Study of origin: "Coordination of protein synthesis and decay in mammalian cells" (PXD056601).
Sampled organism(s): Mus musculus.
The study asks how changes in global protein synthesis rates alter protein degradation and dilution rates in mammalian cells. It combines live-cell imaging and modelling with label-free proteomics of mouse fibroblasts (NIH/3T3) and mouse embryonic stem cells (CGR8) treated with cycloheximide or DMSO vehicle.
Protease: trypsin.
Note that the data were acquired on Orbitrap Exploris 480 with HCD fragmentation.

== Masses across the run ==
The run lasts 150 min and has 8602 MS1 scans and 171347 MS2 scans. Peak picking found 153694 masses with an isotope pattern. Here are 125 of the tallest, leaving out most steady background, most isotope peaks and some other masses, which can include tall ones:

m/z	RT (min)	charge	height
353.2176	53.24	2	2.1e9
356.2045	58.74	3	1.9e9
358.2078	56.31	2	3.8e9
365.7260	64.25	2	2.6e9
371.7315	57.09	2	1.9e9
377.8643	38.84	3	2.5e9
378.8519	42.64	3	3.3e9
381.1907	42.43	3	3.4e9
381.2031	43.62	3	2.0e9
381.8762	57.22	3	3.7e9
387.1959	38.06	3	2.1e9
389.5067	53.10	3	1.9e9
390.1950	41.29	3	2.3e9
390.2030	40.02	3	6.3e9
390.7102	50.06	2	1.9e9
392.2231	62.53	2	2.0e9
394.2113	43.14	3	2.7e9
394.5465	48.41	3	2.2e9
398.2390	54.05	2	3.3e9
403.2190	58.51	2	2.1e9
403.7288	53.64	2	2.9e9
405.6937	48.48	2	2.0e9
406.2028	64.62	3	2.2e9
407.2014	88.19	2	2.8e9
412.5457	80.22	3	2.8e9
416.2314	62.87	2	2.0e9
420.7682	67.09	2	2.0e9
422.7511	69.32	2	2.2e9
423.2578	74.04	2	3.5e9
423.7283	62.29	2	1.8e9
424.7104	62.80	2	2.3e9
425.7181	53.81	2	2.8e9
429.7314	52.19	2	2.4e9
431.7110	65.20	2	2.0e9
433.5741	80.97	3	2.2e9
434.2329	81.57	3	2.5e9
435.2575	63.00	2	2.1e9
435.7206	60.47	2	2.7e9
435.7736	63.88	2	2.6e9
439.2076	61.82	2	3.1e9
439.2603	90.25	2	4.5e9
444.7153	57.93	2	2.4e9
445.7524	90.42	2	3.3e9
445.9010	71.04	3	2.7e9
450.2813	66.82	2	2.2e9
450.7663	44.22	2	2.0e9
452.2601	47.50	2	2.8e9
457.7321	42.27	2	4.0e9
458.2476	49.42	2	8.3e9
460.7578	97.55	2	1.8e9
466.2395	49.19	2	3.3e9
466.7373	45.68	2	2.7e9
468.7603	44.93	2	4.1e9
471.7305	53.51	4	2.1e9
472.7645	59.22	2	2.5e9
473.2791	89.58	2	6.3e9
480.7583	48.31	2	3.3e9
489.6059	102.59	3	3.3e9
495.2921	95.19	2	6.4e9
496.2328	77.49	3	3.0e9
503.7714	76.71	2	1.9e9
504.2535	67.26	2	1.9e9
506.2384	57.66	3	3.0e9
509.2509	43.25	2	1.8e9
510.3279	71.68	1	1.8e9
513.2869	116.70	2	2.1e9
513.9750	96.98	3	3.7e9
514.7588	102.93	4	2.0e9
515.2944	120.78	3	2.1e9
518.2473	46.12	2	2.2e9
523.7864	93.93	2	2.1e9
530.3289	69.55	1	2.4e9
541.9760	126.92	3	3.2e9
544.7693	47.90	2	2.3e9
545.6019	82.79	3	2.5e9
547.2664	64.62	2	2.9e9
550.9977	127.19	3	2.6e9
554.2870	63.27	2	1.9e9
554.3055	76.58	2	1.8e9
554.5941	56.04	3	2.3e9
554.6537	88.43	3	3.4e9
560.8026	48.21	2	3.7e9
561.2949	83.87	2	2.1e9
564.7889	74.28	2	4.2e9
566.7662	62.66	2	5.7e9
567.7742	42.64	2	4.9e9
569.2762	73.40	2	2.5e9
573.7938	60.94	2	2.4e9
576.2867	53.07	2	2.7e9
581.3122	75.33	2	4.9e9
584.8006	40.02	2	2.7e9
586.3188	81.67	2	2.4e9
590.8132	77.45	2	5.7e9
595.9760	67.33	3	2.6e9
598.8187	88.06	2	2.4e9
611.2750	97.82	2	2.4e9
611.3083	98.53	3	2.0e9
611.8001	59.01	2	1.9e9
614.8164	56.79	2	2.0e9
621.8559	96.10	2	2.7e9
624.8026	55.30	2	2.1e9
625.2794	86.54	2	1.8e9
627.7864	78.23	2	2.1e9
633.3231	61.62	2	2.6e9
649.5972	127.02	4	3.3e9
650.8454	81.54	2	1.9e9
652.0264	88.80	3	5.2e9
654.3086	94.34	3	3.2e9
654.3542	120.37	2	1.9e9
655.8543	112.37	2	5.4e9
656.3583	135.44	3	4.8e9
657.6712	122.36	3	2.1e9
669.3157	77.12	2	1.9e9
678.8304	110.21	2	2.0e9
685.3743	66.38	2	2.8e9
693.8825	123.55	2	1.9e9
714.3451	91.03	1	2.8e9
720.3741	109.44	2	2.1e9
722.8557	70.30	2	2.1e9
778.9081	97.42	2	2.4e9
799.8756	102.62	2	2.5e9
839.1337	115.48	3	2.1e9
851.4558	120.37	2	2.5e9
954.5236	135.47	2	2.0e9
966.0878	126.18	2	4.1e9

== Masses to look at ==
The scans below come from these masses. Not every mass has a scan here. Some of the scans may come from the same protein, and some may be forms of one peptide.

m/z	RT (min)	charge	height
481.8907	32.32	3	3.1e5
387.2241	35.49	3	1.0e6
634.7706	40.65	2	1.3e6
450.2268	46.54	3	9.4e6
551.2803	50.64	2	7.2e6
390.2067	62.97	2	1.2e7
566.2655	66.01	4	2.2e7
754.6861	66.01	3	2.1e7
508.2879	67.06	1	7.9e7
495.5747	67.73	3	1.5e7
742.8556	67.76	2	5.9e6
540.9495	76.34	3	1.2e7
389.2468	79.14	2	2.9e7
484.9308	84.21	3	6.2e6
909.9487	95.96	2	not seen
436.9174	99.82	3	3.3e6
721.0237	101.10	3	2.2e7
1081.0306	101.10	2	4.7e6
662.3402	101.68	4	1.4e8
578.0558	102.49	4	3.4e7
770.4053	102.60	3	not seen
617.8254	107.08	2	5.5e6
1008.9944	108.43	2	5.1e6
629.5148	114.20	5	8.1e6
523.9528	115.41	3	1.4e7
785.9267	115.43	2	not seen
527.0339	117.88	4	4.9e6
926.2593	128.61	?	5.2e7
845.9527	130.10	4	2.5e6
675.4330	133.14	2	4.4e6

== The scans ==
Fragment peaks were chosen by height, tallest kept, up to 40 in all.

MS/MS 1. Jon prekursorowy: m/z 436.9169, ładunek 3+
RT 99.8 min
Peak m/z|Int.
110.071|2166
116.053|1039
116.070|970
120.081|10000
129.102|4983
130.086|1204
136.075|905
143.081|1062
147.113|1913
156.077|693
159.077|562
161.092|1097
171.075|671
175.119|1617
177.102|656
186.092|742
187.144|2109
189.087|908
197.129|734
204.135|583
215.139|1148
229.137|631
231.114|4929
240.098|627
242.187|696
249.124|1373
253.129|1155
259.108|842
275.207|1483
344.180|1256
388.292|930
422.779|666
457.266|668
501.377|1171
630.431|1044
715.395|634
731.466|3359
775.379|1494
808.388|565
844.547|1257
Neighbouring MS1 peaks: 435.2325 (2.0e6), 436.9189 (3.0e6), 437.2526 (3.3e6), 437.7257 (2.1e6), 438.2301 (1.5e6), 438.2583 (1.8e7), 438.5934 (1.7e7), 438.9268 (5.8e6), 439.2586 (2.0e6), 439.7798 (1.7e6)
First choice: EFSTLTELLKK
Chance of being right: 99%
Protein: Zinc finger ZZ-type and EF-hand domain-containing protein 1 (Zzef1, Q5SSH7)
Peaks accounted for: y1 (147.113), y2 (275.207), y3 (388.292), y4 (501.377), y6 (731.466), y7 (844.547), y7(2+) (422.779), y1-H2O (129.102), y1-NH3 (130.086), b2-H2O (259.108), a2 (249.124), internal-ST-CO (161.092), internal-ST-H2O (171.075), internal-TL-CO (187.144), internal-ST (189.087), internal-TL-H2O (197.129), internal-TL (215.139), internal-LK (242.187), internal-LTE (344.180), internal-LTEL (457.266), imm(F) (120.081)

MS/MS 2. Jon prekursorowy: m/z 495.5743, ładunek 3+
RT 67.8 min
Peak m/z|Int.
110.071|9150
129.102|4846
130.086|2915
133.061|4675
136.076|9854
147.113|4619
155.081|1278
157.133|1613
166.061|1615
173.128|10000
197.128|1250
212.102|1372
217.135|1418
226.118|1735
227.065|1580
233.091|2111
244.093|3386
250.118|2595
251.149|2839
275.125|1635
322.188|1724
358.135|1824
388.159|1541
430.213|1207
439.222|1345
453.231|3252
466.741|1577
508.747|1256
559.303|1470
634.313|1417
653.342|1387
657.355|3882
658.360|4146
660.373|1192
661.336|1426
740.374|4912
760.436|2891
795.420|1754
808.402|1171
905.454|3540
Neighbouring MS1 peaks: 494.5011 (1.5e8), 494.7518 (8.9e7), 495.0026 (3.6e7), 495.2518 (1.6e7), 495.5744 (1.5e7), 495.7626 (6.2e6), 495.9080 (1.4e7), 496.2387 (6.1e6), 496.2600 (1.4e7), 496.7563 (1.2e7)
First choice: SLYSEPFKEC[Carbamidomethyl]PK
Chance of being right: 90%
Protein: Microtubule-associated protein 6 (Map6, Q7TSJ2)
Peaks accounted for: y1 (147.113), y5 (661.336), y6 (808.402), y7 (905.454), y7(2+) (453.231), y1-H2O (129.102), y1-NH3 (130.086), y8-H2O(2+) (508.747), a2 (173.128), imm(Y) (136.076)

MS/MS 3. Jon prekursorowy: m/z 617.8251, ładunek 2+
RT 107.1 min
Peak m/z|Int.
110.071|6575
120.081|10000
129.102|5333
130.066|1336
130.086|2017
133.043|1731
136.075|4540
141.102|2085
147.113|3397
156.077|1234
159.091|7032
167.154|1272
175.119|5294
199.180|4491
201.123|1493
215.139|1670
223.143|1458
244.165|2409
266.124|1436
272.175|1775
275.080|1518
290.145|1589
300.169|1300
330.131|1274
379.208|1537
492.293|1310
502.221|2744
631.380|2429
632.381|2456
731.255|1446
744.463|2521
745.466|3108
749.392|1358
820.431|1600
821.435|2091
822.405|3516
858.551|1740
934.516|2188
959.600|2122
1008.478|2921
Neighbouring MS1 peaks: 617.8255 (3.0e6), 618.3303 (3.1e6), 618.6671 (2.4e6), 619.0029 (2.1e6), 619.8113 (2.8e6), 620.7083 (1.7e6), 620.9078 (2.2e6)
First choice: LLWSQLESMK
Chance of being right: 90%
Protein: Pericentrin (Pcnt, P48725)
Peaks accounted for: y1 (147.113), y7 (822.405), y8 (1008.478), y1-H2O (129.102), y1-NH3 (130.086), a2 (199.180), imm(W) (159.091)

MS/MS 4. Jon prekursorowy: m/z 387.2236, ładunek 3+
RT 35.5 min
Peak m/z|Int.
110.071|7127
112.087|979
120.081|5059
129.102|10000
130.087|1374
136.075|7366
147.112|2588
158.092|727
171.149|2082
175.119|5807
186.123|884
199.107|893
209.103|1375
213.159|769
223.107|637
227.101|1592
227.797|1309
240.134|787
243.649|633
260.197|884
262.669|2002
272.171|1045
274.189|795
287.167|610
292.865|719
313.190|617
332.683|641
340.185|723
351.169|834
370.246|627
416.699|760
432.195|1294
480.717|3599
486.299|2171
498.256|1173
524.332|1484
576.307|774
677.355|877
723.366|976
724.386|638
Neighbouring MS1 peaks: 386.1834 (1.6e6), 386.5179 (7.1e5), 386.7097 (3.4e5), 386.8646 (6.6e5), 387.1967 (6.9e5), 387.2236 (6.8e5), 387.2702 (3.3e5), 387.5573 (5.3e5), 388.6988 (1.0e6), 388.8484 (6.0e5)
First choice: KAHVTHPELK
Chance of being right: 90%
Protein: Ribosome biogenesis protein NSA2 homolog (Nsa2, Q9CR47)
Peaks accounted for: y1 (147.112), y2 (260.197), y4 (486.299), y4(2+) (243.649), y6 (724.386), y1-H2O (129.102), y1-NH3 (130.087), internal-PEL (340.185), imm(H) (110.071)

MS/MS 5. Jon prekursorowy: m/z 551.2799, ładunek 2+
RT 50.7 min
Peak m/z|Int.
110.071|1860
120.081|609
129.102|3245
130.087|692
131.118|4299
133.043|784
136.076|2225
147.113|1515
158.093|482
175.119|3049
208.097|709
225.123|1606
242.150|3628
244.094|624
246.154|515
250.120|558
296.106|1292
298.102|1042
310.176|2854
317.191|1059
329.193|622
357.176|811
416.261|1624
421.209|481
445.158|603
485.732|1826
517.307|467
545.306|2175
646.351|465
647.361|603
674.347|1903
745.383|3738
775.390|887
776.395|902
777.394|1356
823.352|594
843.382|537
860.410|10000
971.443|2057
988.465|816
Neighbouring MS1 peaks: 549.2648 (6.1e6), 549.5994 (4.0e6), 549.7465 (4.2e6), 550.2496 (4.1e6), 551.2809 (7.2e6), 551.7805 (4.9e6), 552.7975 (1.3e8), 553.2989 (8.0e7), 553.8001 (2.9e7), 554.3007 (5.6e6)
First choice: LQDAEEVAAR
Chance of being right: 99%
Protein: Pericentrin (Pcnt, P48725)
Peaks accounted for: y1 (175.119), y2 (246.154), y3 (317.191), y4 (416.261), y5 (545.306), y6 (674.347), y7 (745.383), y8 (860.410), y9 (988.465), b2 (242.150), b3 (357.176), y1-NH3 (158.093), y8-NH3 (843.382), y9-NH3 (971.443), y9-H2O(2+) (485.732), b2-NH3 (225.123), internal-QD (244.094), internal-DAEE (445.158)

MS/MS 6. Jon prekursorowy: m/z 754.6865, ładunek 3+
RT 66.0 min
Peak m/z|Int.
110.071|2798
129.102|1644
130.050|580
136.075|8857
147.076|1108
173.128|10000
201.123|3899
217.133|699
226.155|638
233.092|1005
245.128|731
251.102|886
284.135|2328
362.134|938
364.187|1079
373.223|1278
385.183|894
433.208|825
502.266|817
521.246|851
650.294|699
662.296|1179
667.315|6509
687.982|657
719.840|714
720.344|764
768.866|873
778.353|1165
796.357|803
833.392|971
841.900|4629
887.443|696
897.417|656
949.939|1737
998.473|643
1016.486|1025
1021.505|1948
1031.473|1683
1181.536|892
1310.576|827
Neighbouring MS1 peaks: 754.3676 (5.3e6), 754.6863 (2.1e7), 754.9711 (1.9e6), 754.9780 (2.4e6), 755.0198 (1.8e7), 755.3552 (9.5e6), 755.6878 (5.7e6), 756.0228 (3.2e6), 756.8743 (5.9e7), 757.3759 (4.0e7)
First choice: SLYSEPFKEC[Carbamidomethyl]PKEPGQTHQ
Chance of being right: 99%
Protein: a variant or close relative of Microtubule-associated protein 6 (Map6, Q7TSJ2)
Peaks accounted for: y1 (147.076), y2 (284.135), y3 (385.183), y6 (667.315), y7 (796.357), y9 (1021.505), y10 (1181.536), y11 (1310.576), y12(2+) (719.840), y14(2+) (841.900), y16(2+) (949.939), y17(2+) (1031.473), y17(3+) (687.982), b2 (201.123), b3 (364.187), y1-NH3 (130.050), y6-NH3 (650.294), y7-H2O (778.353), y14-NH3(2+) (833.392), y15-H2O(2+) (897.417), b4-H2O (433.208), a2 (173.128), internal-PF-CO (217.133), internal-PK (226.155), internal-YS-H2O (233.092), internal-PF (245.128), internal-YS (251.102), internal-PFK (373.223), internal-EPFK (502.266), internal-PGQTH (521.246), internal-PFKEC[Carbamidomethyl] (662.296), imm(H) (110.071), imm(Y) (136.075), y12(2+) isotope (720.344)

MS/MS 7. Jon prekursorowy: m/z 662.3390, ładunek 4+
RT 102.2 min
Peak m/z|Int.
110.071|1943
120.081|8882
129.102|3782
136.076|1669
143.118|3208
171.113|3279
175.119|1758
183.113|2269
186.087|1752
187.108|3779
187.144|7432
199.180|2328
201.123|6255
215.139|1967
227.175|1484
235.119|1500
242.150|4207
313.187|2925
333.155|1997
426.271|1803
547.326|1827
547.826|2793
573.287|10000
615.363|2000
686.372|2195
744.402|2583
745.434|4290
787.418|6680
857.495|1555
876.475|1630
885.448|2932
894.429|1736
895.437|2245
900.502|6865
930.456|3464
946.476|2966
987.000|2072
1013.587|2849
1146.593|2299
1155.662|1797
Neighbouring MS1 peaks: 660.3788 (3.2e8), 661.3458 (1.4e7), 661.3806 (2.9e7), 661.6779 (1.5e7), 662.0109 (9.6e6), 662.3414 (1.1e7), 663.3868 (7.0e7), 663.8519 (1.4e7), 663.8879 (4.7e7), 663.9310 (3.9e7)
First choice: EVFGQLLADQAHGHSQALEALQQR
Chance of being right: 90%
Protein: Pericentrin (Pcnt, P48725) (or a close relative)
Peaks accounted for: y1 (175.119), y5 (615.363), y6 (744.402), y7 (857.495), y17(2+) (930.456), y18(2+) (987.000), b17(2+) (895.437), a2 (201.123), internal-QAL (313.187), internal-FGQ (333.155), internal-QLLA (426.271), imm(H) (110.071), imm(F) (120.081)

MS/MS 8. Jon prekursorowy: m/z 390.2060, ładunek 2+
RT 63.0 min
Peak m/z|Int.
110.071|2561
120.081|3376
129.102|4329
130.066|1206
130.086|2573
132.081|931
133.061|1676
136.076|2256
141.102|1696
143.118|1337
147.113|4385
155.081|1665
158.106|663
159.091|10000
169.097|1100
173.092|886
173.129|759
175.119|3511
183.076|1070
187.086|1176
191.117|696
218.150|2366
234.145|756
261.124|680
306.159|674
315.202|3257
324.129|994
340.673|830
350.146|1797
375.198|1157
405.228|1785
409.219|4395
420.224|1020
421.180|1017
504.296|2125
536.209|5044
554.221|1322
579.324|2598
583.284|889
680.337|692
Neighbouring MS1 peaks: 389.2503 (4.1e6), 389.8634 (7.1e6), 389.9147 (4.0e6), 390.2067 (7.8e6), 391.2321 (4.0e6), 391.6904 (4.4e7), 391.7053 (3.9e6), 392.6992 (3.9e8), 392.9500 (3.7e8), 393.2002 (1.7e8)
First choice: EAGLSFR
Chance of being right: 85%
Protein: MAGUK p55 subfamily member 7 (Mpp7, Q8BVD5)
Peaks accounted for: y1 (175.119), y3 (409.219), y5 (579.324), y4-H2O (504.296), b2-H2O (183.076), a2 (173.092), imm(F) (120.081)

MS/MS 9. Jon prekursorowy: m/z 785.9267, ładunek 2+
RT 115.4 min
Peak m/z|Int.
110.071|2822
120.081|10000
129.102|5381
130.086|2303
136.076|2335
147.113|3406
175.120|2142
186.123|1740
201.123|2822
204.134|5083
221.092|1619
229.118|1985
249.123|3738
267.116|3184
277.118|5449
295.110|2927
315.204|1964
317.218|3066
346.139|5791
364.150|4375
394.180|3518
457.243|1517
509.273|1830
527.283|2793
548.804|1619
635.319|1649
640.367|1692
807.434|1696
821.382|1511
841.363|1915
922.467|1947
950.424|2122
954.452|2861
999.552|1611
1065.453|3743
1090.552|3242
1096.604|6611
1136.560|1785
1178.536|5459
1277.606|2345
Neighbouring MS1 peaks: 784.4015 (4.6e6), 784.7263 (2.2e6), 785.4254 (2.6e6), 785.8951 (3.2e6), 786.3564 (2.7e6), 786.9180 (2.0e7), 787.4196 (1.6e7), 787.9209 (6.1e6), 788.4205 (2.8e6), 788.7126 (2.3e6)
First choice: IGPHC[Carbamidomethyl]FELLSVLGK at M+1
Chance of being right: 90%
Protein: Ribosomal protein S6 kinase beta-2 (Rps6kb2, Q9Z1M4)
Peaks accounted for: y1 (147.113), y2 (204.134), y3 (317.218), b7 (841.363), b8 (954.452), y1-H2O (129.102), y1-NH3 (130.086), y2-H2O (186.123), b10-H2O (1136.560), imm(H) (110.071), imm(F) (120.081)

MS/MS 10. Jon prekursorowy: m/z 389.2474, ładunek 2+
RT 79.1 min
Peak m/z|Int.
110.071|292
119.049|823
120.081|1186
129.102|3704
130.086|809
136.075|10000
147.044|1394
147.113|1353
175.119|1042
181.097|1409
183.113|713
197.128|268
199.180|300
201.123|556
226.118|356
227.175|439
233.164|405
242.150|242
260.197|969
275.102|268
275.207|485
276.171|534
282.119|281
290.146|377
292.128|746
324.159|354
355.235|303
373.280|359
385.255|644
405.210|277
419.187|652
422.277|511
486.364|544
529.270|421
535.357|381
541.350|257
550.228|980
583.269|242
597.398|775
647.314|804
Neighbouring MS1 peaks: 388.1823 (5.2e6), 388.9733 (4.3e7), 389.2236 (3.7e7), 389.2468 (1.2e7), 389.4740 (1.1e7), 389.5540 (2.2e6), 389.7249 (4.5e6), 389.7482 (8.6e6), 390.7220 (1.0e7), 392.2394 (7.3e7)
First choice: YGALLLK
Chance of being right: 95%
Protein: RNA helicase Mov10l1 (Mov10l1, D3YWG8)
Peaks accounted for: y1 (147.113), y2 (260.197), y3 (373.280), y4 (486.364), b3 (292.128), b4 (405.210), y1-H2O (129.102), y1-NH3 (130.086), y6-NH3 (597.398), internal-LL-CO (199.180), internal-LL (227.175), internal-GAL (242.150), internal-GALL (355.235), imm(Y) (136.075)

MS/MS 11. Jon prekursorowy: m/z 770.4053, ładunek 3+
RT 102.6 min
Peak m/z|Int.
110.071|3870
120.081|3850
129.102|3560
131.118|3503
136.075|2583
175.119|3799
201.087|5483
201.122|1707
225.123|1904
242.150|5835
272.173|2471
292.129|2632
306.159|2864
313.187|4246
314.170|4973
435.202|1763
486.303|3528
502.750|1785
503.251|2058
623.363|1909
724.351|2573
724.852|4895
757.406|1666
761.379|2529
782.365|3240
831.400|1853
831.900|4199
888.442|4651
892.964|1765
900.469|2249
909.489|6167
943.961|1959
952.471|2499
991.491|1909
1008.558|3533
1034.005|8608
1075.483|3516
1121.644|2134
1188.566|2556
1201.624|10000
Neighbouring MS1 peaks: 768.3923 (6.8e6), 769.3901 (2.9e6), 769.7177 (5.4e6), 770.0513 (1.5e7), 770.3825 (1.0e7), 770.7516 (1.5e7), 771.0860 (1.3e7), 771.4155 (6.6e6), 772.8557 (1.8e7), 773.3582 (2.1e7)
First choice: SISFHPSGDFILVGTQHPTLR
Chance of being right: 90%
Protein: Cleavage stimulation factor subunit 1 (Cstf1, Q99LC2)
Peaks accounted for: y1 (175.119), y4 (486.303), y5 (623.363), y8 (909.489), y9 (1008.558), y10 (1121.644), b2 (201.122), b10 (1075.483), b11 (1188.566), b18-NH3(2+) (952.471), imm(H) (110.071), imm(F) (120.081)

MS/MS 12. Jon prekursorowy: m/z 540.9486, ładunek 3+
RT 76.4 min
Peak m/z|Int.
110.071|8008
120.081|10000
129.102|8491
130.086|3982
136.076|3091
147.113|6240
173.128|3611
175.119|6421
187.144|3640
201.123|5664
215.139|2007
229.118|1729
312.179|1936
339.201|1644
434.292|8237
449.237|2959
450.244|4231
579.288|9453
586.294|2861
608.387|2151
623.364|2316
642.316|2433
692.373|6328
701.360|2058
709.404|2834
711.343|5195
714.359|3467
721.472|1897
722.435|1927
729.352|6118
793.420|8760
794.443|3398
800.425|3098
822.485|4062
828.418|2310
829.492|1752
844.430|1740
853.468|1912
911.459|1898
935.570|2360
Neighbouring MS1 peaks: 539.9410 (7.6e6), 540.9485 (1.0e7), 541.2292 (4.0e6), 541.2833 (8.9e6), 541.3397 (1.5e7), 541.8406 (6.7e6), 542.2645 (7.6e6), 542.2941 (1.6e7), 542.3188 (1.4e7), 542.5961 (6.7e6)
First choice: LGRGEESVTLEQFR
Chance of being right: 99%
Protein: Zinc finger ZZ-type and EF-hand domain-containing protein 1 (Zzef1, Q5SSH7)
Peaks accounted for: y1 (175.119), y3 (450.244), y4 (579.288), y5 (692.373), y6 (793.420), b6 (642.316), b7 (729.352), b8 (828.418), b11(2+) (586.294), b7-H2O (711.343), b9-H2O (911.459), a7 (701.360), a8 (800.425), internal-VT-CO (173.128), internal-TL-CO (187.144), internal-VT (201.123), internal-TL (215.139), imm(F) (120.081)

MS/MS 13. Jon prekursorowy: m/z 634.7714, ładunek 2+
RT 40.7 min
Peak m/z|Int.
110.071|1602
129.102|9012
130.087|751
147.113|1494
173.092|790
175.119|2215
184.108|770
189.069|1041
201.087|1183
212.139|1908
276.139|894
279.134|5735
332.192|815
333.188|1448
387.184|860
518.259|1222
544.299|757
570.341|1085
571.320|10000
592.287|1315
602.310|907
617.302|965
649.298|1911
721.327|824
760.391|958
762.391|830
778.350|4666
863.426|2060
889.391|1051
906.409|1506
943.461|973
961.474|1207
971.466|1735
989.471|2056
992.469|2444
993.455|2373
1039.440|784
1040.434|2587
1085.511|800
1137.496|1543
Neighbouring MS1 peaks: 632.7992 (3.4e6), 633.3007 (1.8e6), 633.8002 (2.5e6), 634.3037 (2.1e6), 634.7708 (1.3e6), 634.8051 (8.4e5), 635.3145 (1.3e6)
First choice: MGSSQGEC[Carbamidomethyl]VGTR
Chance of being right: 99%
Protein: Sp140 nuclear body protein (Sp140, Q6NSQ5)
Peaks accounted for: y1 (175.119), y3 (333.188), y5 (592.287), y6 (721.327), y7 (778.350), y8 (906.409), y11 (1137.496), b2 (189.069), y8-NH3 (889.391)

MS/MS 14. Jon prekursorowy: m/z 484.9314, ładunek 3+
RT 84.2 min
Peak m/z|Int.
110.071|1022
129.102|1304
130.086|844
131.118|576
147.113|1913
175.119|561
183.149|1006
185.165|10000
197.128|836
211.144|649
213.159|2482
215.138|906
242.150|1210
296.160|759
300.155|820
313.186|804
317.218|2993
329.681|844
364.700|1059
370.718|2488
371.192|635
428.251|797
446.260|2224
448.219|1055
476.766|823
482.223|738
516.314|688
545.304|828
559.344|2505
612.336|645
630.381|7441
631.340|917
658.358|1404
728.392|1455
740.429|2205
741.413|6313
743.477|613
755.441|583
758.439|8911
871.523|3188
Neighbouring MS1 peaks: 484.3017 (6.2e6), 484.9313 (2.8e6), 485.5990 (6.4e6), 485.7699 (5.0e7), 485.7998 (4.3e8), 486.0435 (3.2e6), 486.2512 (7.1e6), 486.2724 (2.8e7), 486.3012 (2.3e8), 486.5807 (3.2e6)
First choice: DTENIHGATLLLR
Chance of being right: 60%
Alternative assignments: GLETIHLENEGLK (15%)
More than one peptide fits the precursor and some of the fragments.
Protein: Zinc finger ZZ-type and EF-hand domain-containing protein 1 (Zzef1, Q5SSH7), if the peptide is right
Peaks accounted for (first sequence): y1 (175.119), y7 (743.477), imm(H) (110.071)

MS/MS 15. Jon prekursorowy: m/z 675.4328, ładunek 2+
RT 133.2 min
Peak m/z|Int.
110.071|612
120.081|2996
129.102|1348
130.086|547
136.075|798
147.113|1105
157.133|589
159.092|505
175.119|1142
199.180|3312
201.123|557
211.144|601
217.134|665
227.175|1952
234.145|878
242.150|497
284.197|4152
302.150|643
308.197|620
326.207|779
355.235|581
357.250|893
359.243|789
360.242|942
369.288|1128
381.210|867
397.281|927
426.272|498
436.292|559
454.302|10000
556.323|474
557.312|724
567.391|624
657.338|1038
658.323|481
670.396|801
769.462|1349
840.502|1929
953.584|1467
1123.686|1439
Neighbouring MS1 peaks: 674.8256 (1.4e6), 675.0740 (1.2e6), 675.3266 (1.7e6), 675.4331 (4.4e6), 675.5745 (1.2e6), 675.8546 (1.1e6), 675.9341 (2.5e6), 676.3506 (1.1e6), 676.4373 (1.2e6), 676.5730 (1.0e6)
First choice: ILGLLAAMLPPIK
Chance of being right: 99%
Protein: Zinc finger ZZ-type and EF-hand domain-containing protein 1 (Zzef1, Q5SSH7)
Peaks accounted for: y1 (147.113), y3 (357.250), y4 (454.302), y5 (567.391), y7 (769.462), y8 (840.502), y9 (953.584), y11 (1123.686), b2 (227.175), b3 (284.197), b4 (397.281), y1-H2O (129.102), y1-NH3 (130.086), y4-H2O (436.292), a2 (199.180), a4 (369.288), internal-LP (211.144), internal-LPP (308.197), internal-GLLA (355.235)

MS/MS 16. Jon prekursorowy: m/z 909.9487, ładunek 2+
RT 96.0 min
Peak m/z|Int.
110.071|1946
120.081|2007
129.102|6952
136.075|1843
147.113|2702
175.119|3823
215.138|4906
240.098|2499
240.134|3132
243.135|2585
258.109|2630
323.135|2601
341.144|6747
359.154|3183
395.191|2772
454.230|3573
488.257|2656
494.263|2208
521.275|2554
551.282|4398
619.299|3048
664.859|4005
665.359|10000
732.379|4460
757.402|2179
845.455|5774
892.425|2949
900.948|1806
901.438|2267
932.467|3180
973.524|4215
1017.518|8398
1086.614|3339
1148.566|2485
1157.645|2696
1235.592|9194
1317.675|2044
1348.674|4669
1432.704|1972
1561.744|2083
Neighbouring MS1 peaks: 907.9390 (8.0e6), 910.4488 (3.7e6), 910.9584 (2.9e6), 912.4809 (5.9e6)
First choice: EKEDC[Carbamidomethyl]ALQLLMAQNR
Chance of being right: 99%
Protein: Pericentrin (Pcnt, P48725)
Peaks accounted for: y1 (175.119), y4 (488.257), y5 (619.299), y6 (732.379), y8 (973.524), y9 (1086.614), y10 (1157.645), y11 (1317.675), y12 (1432.704), y13 (1561.744), b2-H2O (240.134), parent-H2O(2+) (900.948), parent-NH3(2+) (901.438)

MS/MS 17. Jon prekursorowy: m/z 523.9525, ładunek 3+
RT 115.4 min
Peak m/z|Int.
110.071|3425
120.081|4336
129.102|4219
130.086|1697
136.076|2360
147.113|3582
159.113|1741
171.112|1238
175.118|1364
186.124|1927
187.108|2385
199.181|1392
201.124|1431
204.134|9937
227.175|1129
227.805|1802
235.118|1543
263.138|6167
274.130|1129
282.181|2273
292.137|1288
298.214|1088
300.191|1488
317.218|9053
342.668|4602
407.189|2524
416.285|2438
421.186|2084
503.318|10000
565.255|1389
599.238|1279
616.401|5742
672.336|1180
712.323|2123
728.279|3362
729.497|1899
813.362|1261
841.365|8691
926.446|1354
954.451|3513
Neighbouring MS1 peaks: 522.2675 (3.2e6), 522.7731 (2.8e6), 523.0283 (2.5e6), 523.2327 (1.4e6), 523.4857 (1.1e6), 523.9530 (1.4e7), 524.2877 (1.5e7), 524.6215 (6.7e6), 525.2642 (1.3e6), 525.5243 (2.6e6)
First choice: IGPHC[Carbamidomethyl]FELLSVLGK
Chance of being right: 99%
Protein: Ribosomal protein S6 kinase beta-2 (Rps6kb2, Q9Z1M4)
Peaks accounted for: y1 (147.113), y2 (204.134), y3 (317.218), y3(2+) (159.113), y4 (416.285), y5 (503.318), y6 (616.401), b2 (171.112), b5 (565.255), b6 (712.323), b7 (841.365), b7(2+) (421.186), b8 (954.451), y1-H2O (129.102), y1-NH3 (130.086), y2-H2O (186.124), y2-NH3 (187.108), y3-NH3 (300.191), internal-LL-CO (199.181), internal-LS (201.124), internal-LL (227.175), internal-PH (235.118), imm(H) (110.071), imm(F) (120.081)

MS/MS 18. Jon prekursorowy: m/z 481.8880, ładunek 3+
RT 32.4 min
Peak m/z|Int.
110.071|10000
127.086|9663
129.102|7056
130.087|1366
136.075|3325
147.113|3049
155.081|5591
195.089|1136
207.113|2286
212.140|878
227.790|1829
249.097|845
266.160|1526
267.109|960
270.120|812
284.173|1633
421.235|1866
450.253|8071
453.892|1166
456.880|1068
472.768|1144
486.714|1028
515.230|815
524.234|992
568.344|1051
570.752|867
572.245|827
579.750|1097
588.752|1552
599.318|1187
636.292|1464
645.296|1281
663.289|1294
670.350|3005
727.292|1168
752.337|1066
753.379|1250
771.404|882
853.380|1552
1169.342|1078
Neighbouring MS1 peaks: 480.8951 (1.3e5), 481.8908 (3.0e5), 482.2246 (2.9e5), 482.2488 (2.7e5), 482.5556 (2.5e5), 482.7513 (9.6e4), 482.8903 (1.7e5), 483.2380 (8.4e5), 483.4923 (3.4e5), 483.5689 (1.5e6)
First choice: GPLEGHTESDHHK
Chance of being right: 90%
Protein: Protein Jumonji (Jarid2, Q62315)
Peaks accounted for: y1 (147.113), y2 (284.173), y3 (421.235), y6 (752.337), y7 (853.380), y9(2+) (524.234), y10(2+) (588.752), y11(2+) (645.296), b2 (155.081), y1-H2O (129.102), y1-NH3 (130.087), y2-H2O (266.160), y8-H2O(2+) (486.714), y9-H2O(2+) (515.230), y10-H2O(2+) (579.750), y11-H2O(2+) (636.292), a2 (127.086), internal-GH (195.089), imm(H) (110.071)

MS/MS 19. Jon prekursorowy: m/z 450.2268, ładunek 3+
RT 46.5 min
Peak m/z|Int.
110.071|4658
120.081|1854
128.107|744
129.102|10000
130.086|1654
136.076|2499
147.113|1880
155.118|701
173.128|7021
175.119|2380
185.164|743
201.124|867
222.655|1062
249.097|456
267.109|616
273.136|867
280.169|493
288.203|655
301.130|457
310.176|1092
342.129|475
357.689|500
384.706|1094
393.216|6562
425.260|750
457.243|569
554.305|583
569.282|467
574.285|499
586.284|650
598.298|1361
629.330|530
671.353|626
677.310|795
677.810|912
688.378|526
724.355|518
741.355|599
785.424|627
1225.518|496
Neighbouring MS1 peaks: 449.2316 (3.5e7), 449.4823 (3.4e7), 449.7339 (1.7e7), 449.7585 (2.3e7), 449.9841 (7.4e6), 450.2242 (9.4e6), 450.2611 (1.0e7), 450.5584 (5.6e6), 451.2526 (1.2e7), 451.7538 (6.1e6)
First choice: AQHESELEHLR
Chance of being right: 90%
Protein: Pericentrin (Pcnt, P48725)
Peaks accounted for: y1 (175.119), y2 (288.203), y3 (425.260), y4 (554.305), imm(H) (110.071)

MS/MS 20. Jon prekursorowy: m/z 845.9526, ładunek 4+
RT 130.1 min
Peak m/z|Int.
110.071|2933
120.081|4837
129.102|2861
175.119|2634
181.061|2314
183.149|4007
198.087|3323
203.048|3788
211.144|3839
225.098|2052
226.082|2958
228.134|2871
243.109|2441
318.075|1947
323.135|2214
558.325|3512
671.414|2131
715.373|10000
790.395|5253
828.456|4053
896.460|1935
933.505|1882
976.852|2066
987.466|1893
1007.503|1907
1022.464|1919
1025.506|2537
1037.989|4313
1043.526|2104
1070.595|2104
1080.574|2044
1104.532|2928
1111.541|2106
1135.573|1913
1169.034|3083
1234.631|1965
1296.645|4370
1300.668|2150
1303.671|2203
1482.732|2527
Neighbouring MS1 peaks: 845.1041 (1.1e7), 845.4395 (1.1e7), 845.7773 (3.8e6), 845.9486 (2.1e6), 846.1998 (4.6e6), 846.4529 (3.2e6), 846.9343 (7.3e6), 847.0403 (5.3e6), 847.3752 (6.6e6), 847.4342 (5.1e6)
First choice: QNPLPILHGAAALADDLTEELQNKLPNSEIR
Chance of being right: 90%
Protein: MAGUK p55 subfamily member 7 (Mpp7, Q8BVD5)
Peaks accounted for: y1 (175.119), y6 (715.373), y7 (828.456), y9 (1070.595), y17(2+) (1007.503), y23(2+) (1234.631), y27(3+) (976.852), b2 (243.109), b2-H2O (225.098), b2-NH3 (226.082), b3-NH3 (323.135), imm(H) (110.071)
Further peaks fit a co-eluting peptide: IPWSEFFDLPSLNK [z=2] - b2 (211.144), y5 (558.325), y8 (933.505), b8 (1022.464), y9 (1080.574), y11 (1296.645), y12 (1482.732)

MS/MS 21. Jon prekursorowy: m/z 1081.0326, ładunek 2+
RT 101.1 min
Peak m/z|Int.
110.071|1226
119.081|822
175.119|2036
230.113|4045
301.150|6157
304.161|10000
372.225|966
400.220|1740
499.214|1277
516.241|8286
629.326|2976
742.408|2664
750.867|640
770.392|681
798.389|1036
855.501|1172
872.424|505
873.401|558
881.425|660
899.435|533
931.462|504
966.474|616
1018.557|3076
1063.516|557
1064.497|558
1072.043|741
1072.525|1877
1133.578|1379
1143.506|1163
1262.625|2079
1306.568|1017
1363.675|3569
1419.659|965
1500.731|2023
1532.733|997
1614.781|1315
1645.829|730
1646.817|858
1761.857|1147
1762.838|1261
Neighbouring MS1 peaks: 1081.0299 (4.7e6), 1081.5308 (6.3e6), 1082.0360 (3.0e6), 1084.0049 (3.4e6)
First choice: TQAVFNHTEDYILLPDER
Chance of being right: 99%
Protein: Cleavage stimulation factor subunit 1 (Cstf1, Q99LC2)
Peaks accounted for: y1 (175.119), y2 (304.161), y4 (516.241), y5 (629.326), y6 (742.408), y8 (1018.557), y9 (1133.578), y10 (1262.625), y11 (1363.675), y12 (1500.731), y12(2+) (750.867), y13 (1614.781), y14 (1761.857), y14(2+) (881.425), y16(2+) (966.474), b2 (230.113), b3 (301.150), b4 (400.220), b7 (798.389), b8 (899.435), b10 (1143.506), b11 (1306.568), b12 (1419.659), b13 (1532.733), b14 (1645.829), y4-NH3 (499.214), y14-H2O(2+) (872.424), a4 (372.225), a7 (770.392), parent-NH3(2+) (1072.525), imm(H) (110.071)

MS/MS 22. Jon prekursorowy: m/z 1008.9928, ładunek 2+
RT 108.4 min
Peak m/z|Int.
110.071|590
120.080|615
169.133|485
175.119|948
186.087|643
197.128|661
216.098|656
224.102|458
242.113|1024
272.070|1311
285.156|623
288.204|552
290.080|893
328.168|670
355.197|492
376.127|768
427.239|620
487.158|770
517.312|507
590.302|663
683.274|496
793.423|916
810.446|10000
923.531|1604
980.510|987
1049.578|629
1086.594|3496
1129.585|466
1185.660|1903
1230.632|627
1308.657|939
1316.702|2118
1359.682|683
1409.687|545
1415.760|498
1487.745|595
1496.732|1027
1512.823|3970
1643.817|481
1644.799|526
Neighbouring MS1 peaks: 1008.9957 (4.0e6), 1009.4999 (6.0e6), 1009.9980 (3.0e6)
First choice: EC[Carbamidomethyl]SQPVMVYIPPQAELR
Chance of being right: 90%
Peaks accounted for: y1 (175.119), y2 (288.204), y7 (810.446), y8 (923.531), y9 (1086.594), y10 (1185.660), y11 (1316.702), y12 (1415.760), y13 (1512.823), b2 (290.080), y7-NH3 (793.423), b2-H2O (272.070), b4-H2O (487.158), internal-PV-CO (169.133), internal-PV (197.128), internal-SQ (216.098), internal-PVM (328.168), internal-C[Carbamidomethyl]SQ (376.127), internal-PVMV (427.239), internal-PVMVY (590.302)

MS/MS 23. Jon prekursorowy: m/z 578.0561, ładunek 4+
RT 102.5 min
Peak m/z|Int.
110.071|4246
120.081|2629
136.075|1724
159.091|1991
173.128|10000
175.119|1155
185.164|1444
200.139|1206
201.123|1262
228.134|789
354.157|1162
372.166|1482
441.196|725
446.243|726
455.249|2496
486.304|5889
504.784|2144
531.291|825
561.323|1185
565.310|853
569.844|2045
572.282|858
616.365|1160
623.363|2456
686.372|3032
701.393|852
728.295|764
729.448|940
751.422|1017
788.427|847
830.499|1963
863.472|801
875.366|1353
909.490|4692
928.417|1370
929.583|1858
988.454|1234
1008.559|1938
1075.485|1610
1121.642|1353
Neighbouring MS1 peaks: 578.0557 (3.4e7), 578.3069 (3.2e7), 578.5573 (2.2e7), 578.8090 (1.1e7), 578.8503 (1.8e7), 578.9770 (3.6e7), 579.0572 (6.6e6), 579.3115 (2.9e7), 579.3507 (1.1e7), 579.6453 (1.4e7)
Same neutral mass as scan 11, in a different charge state and at about the same time. Shared peaks include that scan's b2, b10, y1, y4, y5, y8, y9 and y10.
First choice: SISFHPSGDFILVGTQHPTLR
Chance of being right: 99%
Protein: Cleavage stimulation factor subunit 1 (Cstf1, Q99LC2)
Peaks accounted for: y1 (175.119), y4 (486.304), y5 (623.363), y6 (751.422), y8 (909.490), y8(2+) (455.249), y9 (1008.559), y9(2+) (504.784), y10 (1121.642), y10(2+) (561.323), b2 (201.123), b5 (572.282), b9 (928.417), b10 (1075.485), y8-H2O(2+) (446.243), a2 (173.128), internal-SFH-H2O (354.157), internal-SFH (372.166), imm(H) (110.071), imm(F) (120.081)

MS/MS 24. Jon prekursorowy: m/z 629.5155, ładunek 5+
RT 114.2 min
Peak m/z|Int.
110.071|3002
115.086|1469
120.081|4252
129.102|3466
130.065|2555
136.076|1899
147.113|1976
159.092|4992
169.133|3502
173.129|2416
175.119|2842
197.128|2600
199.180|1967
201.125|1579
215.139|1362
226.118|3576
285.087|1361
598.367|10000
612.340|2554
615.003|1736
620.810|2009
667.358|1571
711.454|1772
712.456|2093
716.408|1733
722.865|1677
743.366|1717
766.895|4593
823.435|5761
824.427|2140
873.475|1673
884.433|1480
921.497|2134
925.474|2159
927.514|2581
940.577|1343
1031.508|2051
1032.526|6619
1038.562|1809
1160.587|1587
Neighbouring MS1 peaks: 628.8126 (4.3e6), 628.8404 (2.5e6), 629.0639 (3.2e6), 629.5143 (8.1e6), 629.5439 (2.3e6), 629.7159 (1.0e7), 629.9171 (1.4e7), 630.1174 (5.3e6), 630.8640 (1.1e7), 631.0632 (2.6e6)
First choice: TNREELNGSWDPVLAQASHLEELEHLR
Chance of being right: 90%
Protein: Pericentrin (Pcnt, P48725)
Peaks accounted for: y1 (175.119), y7 (925.474), y8 (1038.562), y13(2+) (766.895), y14(2+) (823.435), y16(2+) (921.497), b6 (743.366), y12-NH3(2+) (722.865), imm(H) (110.071), imm(W) (159.092)

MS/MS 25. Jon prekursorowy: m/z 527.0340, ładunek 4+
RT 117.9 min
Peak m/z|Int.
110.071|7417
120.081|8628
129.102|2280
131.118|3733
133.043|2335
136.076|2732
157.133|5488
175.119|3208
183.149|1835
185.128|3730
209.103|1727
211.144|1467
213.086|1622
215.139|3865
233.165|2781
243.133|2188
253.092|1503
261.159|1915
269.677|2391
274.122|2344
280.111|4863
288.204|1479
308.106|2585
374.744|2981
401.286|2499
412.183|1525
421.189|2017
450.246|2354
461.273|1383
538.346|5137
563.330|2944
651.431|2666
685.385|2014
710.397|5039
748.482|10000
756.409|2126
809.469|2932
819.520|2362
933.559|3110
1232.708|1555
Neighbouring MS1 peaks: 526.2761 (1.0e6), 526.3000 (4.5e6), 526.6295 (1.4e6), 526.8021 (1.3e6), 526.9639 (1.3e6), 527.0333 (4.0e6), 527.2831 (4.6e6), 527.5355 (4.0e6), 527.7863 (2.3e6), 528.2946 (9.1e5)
First choice: IC[Carbamidomethyl]FLMAHDALNAPLHILR
Chance of being right: 99%
Protein: Zinc finger ZZ-type and EF-hand domain-containing protein 1 (Zzef1, Q5SSH7)
Peaks accounted for: y1 (175.119), y2 (288.204), y3 (401.286), y4 (538.346), y4(2+) (269.677), y5 (651.431), y6 (748.482), y6(2+) (374.744), y7 (819.520), y8 (933.559), y11 (1232.708), y12(2+) (685.385), b2 (274.122), b3 (421.189), internal-AL-CO (157.133), internal-PL-CO (183.149), internal-AL (185.128), internal-AH (209.103), internal-PL (211.144), internal-FL-CO (233.165), internal-HD (253.092), internal-FL (261.159), internal-C[Carbamidomethyl]F-CO (280.111), internal-C[Carbamidomethyl]F (308.106), imm(H) (110.071), imm(F) (120.081), imm(C(cam)) (133.043)

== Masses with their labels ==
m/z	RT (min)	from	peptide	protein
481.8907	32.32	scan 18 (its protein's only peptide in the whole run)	GPLEGHTESDHHK	Jarid2 (rests on one peptide)
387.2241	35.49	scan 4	KAHVTHPELK	Nsa2
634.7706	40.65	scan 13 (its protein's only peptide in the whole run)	MGSSQGEC[Carbamidomethyl]VGTR	Sp140 (rests on one peptide)
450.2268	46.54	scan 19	AQHESELEHLR	Pcnt
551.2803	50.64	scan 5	LQDAEEVAAR	Pcnt
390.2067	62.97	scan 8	EAGLSFR	Mpp7
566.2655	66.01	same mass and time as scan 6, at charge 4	SLYSEPFKEC[Carbamidomethyl]PKEPGQTHQ	a variant or close relative of Map6
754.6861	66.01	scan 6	SLYSEPFKEC[Carbamidomethyl]PKEPGQTHQ	a variant or close relative of Map6
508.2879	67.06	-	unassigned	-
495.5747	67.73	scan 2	SLYSEPFKEC[Carbamidomethyl]PK	Map6
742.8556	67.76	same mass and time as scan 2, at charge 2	SLYSEPFKEC[Carbamidomethyl]PK	Map6
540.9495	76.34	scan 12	LGRGEESVTLEQFR	Zzef1
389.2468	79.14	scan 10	YGALLLK	Mov10l1
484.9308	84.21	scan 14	DTENIHGATLLLR (uncertain)	Zzef1, if the peptide is right
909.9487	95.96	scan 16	EKEDC[Carbamidomethyl]ALQLLMAQNR	Pcnt
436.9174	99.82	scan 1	EFSTLTELLKK	Zzef1
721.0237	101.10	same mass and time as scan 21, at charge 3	TQAVFNHTEDYILLPDER	Cstf1
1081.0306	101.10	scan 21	TQAVFNHTEDYILLPDER	Cstf1
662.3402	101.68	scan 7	EVFGQLLADQAHGHSQALEALQQR	Pcnt (or a close relative)
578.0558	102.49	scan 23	SISFHPSGDFILVGTQHPTLR	Cstf1
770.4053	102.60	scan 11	SISFHPSGDFILVGTQHPTLR	Cstf1
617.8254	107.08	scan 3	LLWSQLESMK	Pcnt
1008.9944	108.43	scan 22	EC[Carbamidomethyl]SQPVMVYIPPQAELR	-
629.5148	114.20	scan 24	TNREELNGSWDPVLAQASHLEELEHLR	Pcnt
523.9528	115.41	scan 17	IGPHC[Carbamidomethyl]FELLSVLGK	Rps6kb2
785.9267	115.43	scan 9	IGPHC[Carbamidomethyl]FELLSVLGK at M+1	Rps6kb2
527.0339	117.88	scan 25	IC[Carbamidomethyl]FLMAHDALNAPLHILR	Zzef1
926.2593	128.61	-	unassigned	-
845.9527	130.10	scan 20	QNPLPILHGAAALADDLTEELQNKLPNSEIR	Mpp7
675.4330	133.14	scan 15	ILGLLAAMLPPIK	Zzef1

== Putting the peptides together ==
- Scans 1, 12, 15 and 25: 4 peptides of Zinc finger ZZ-type and EF-hand domain-containing protein 1 (Zzef1, Q5SSH7). These scans cover residues 88-101, 1057-1067, 2081-2093 and 2428-2445 of its 2924 residues. Scan 14 may belong here too.
- Scans 2 and 6: 2 peptides of Microtubule-associated protein 6 (Map6, Q7TSJ2) or of its close relatives.
- Scans 3, 5, 7, 16, 19 and 24: 6 peptides of Pericentrin (Pcnt, P48725). These scans cover residues 342-378, 390-400, 607-621 and 1525-1558 of its 2898 residues. 1 of the peptides could also come from a close relative.
- Scans 8 and 20: 2 peptides of MAGUK p55 subfamily member 7 (Mpp7, Q8BVD5). These scans cover residues 63-93 and 251-257 of its 576 residues.
- Scans 11, 21 and 23: 2 peptides of Cleavage stimulation factor subunit 1 (Cstf1, Q99LC2). These scans cover residues 222-242 and 357-374 of its 431 residues.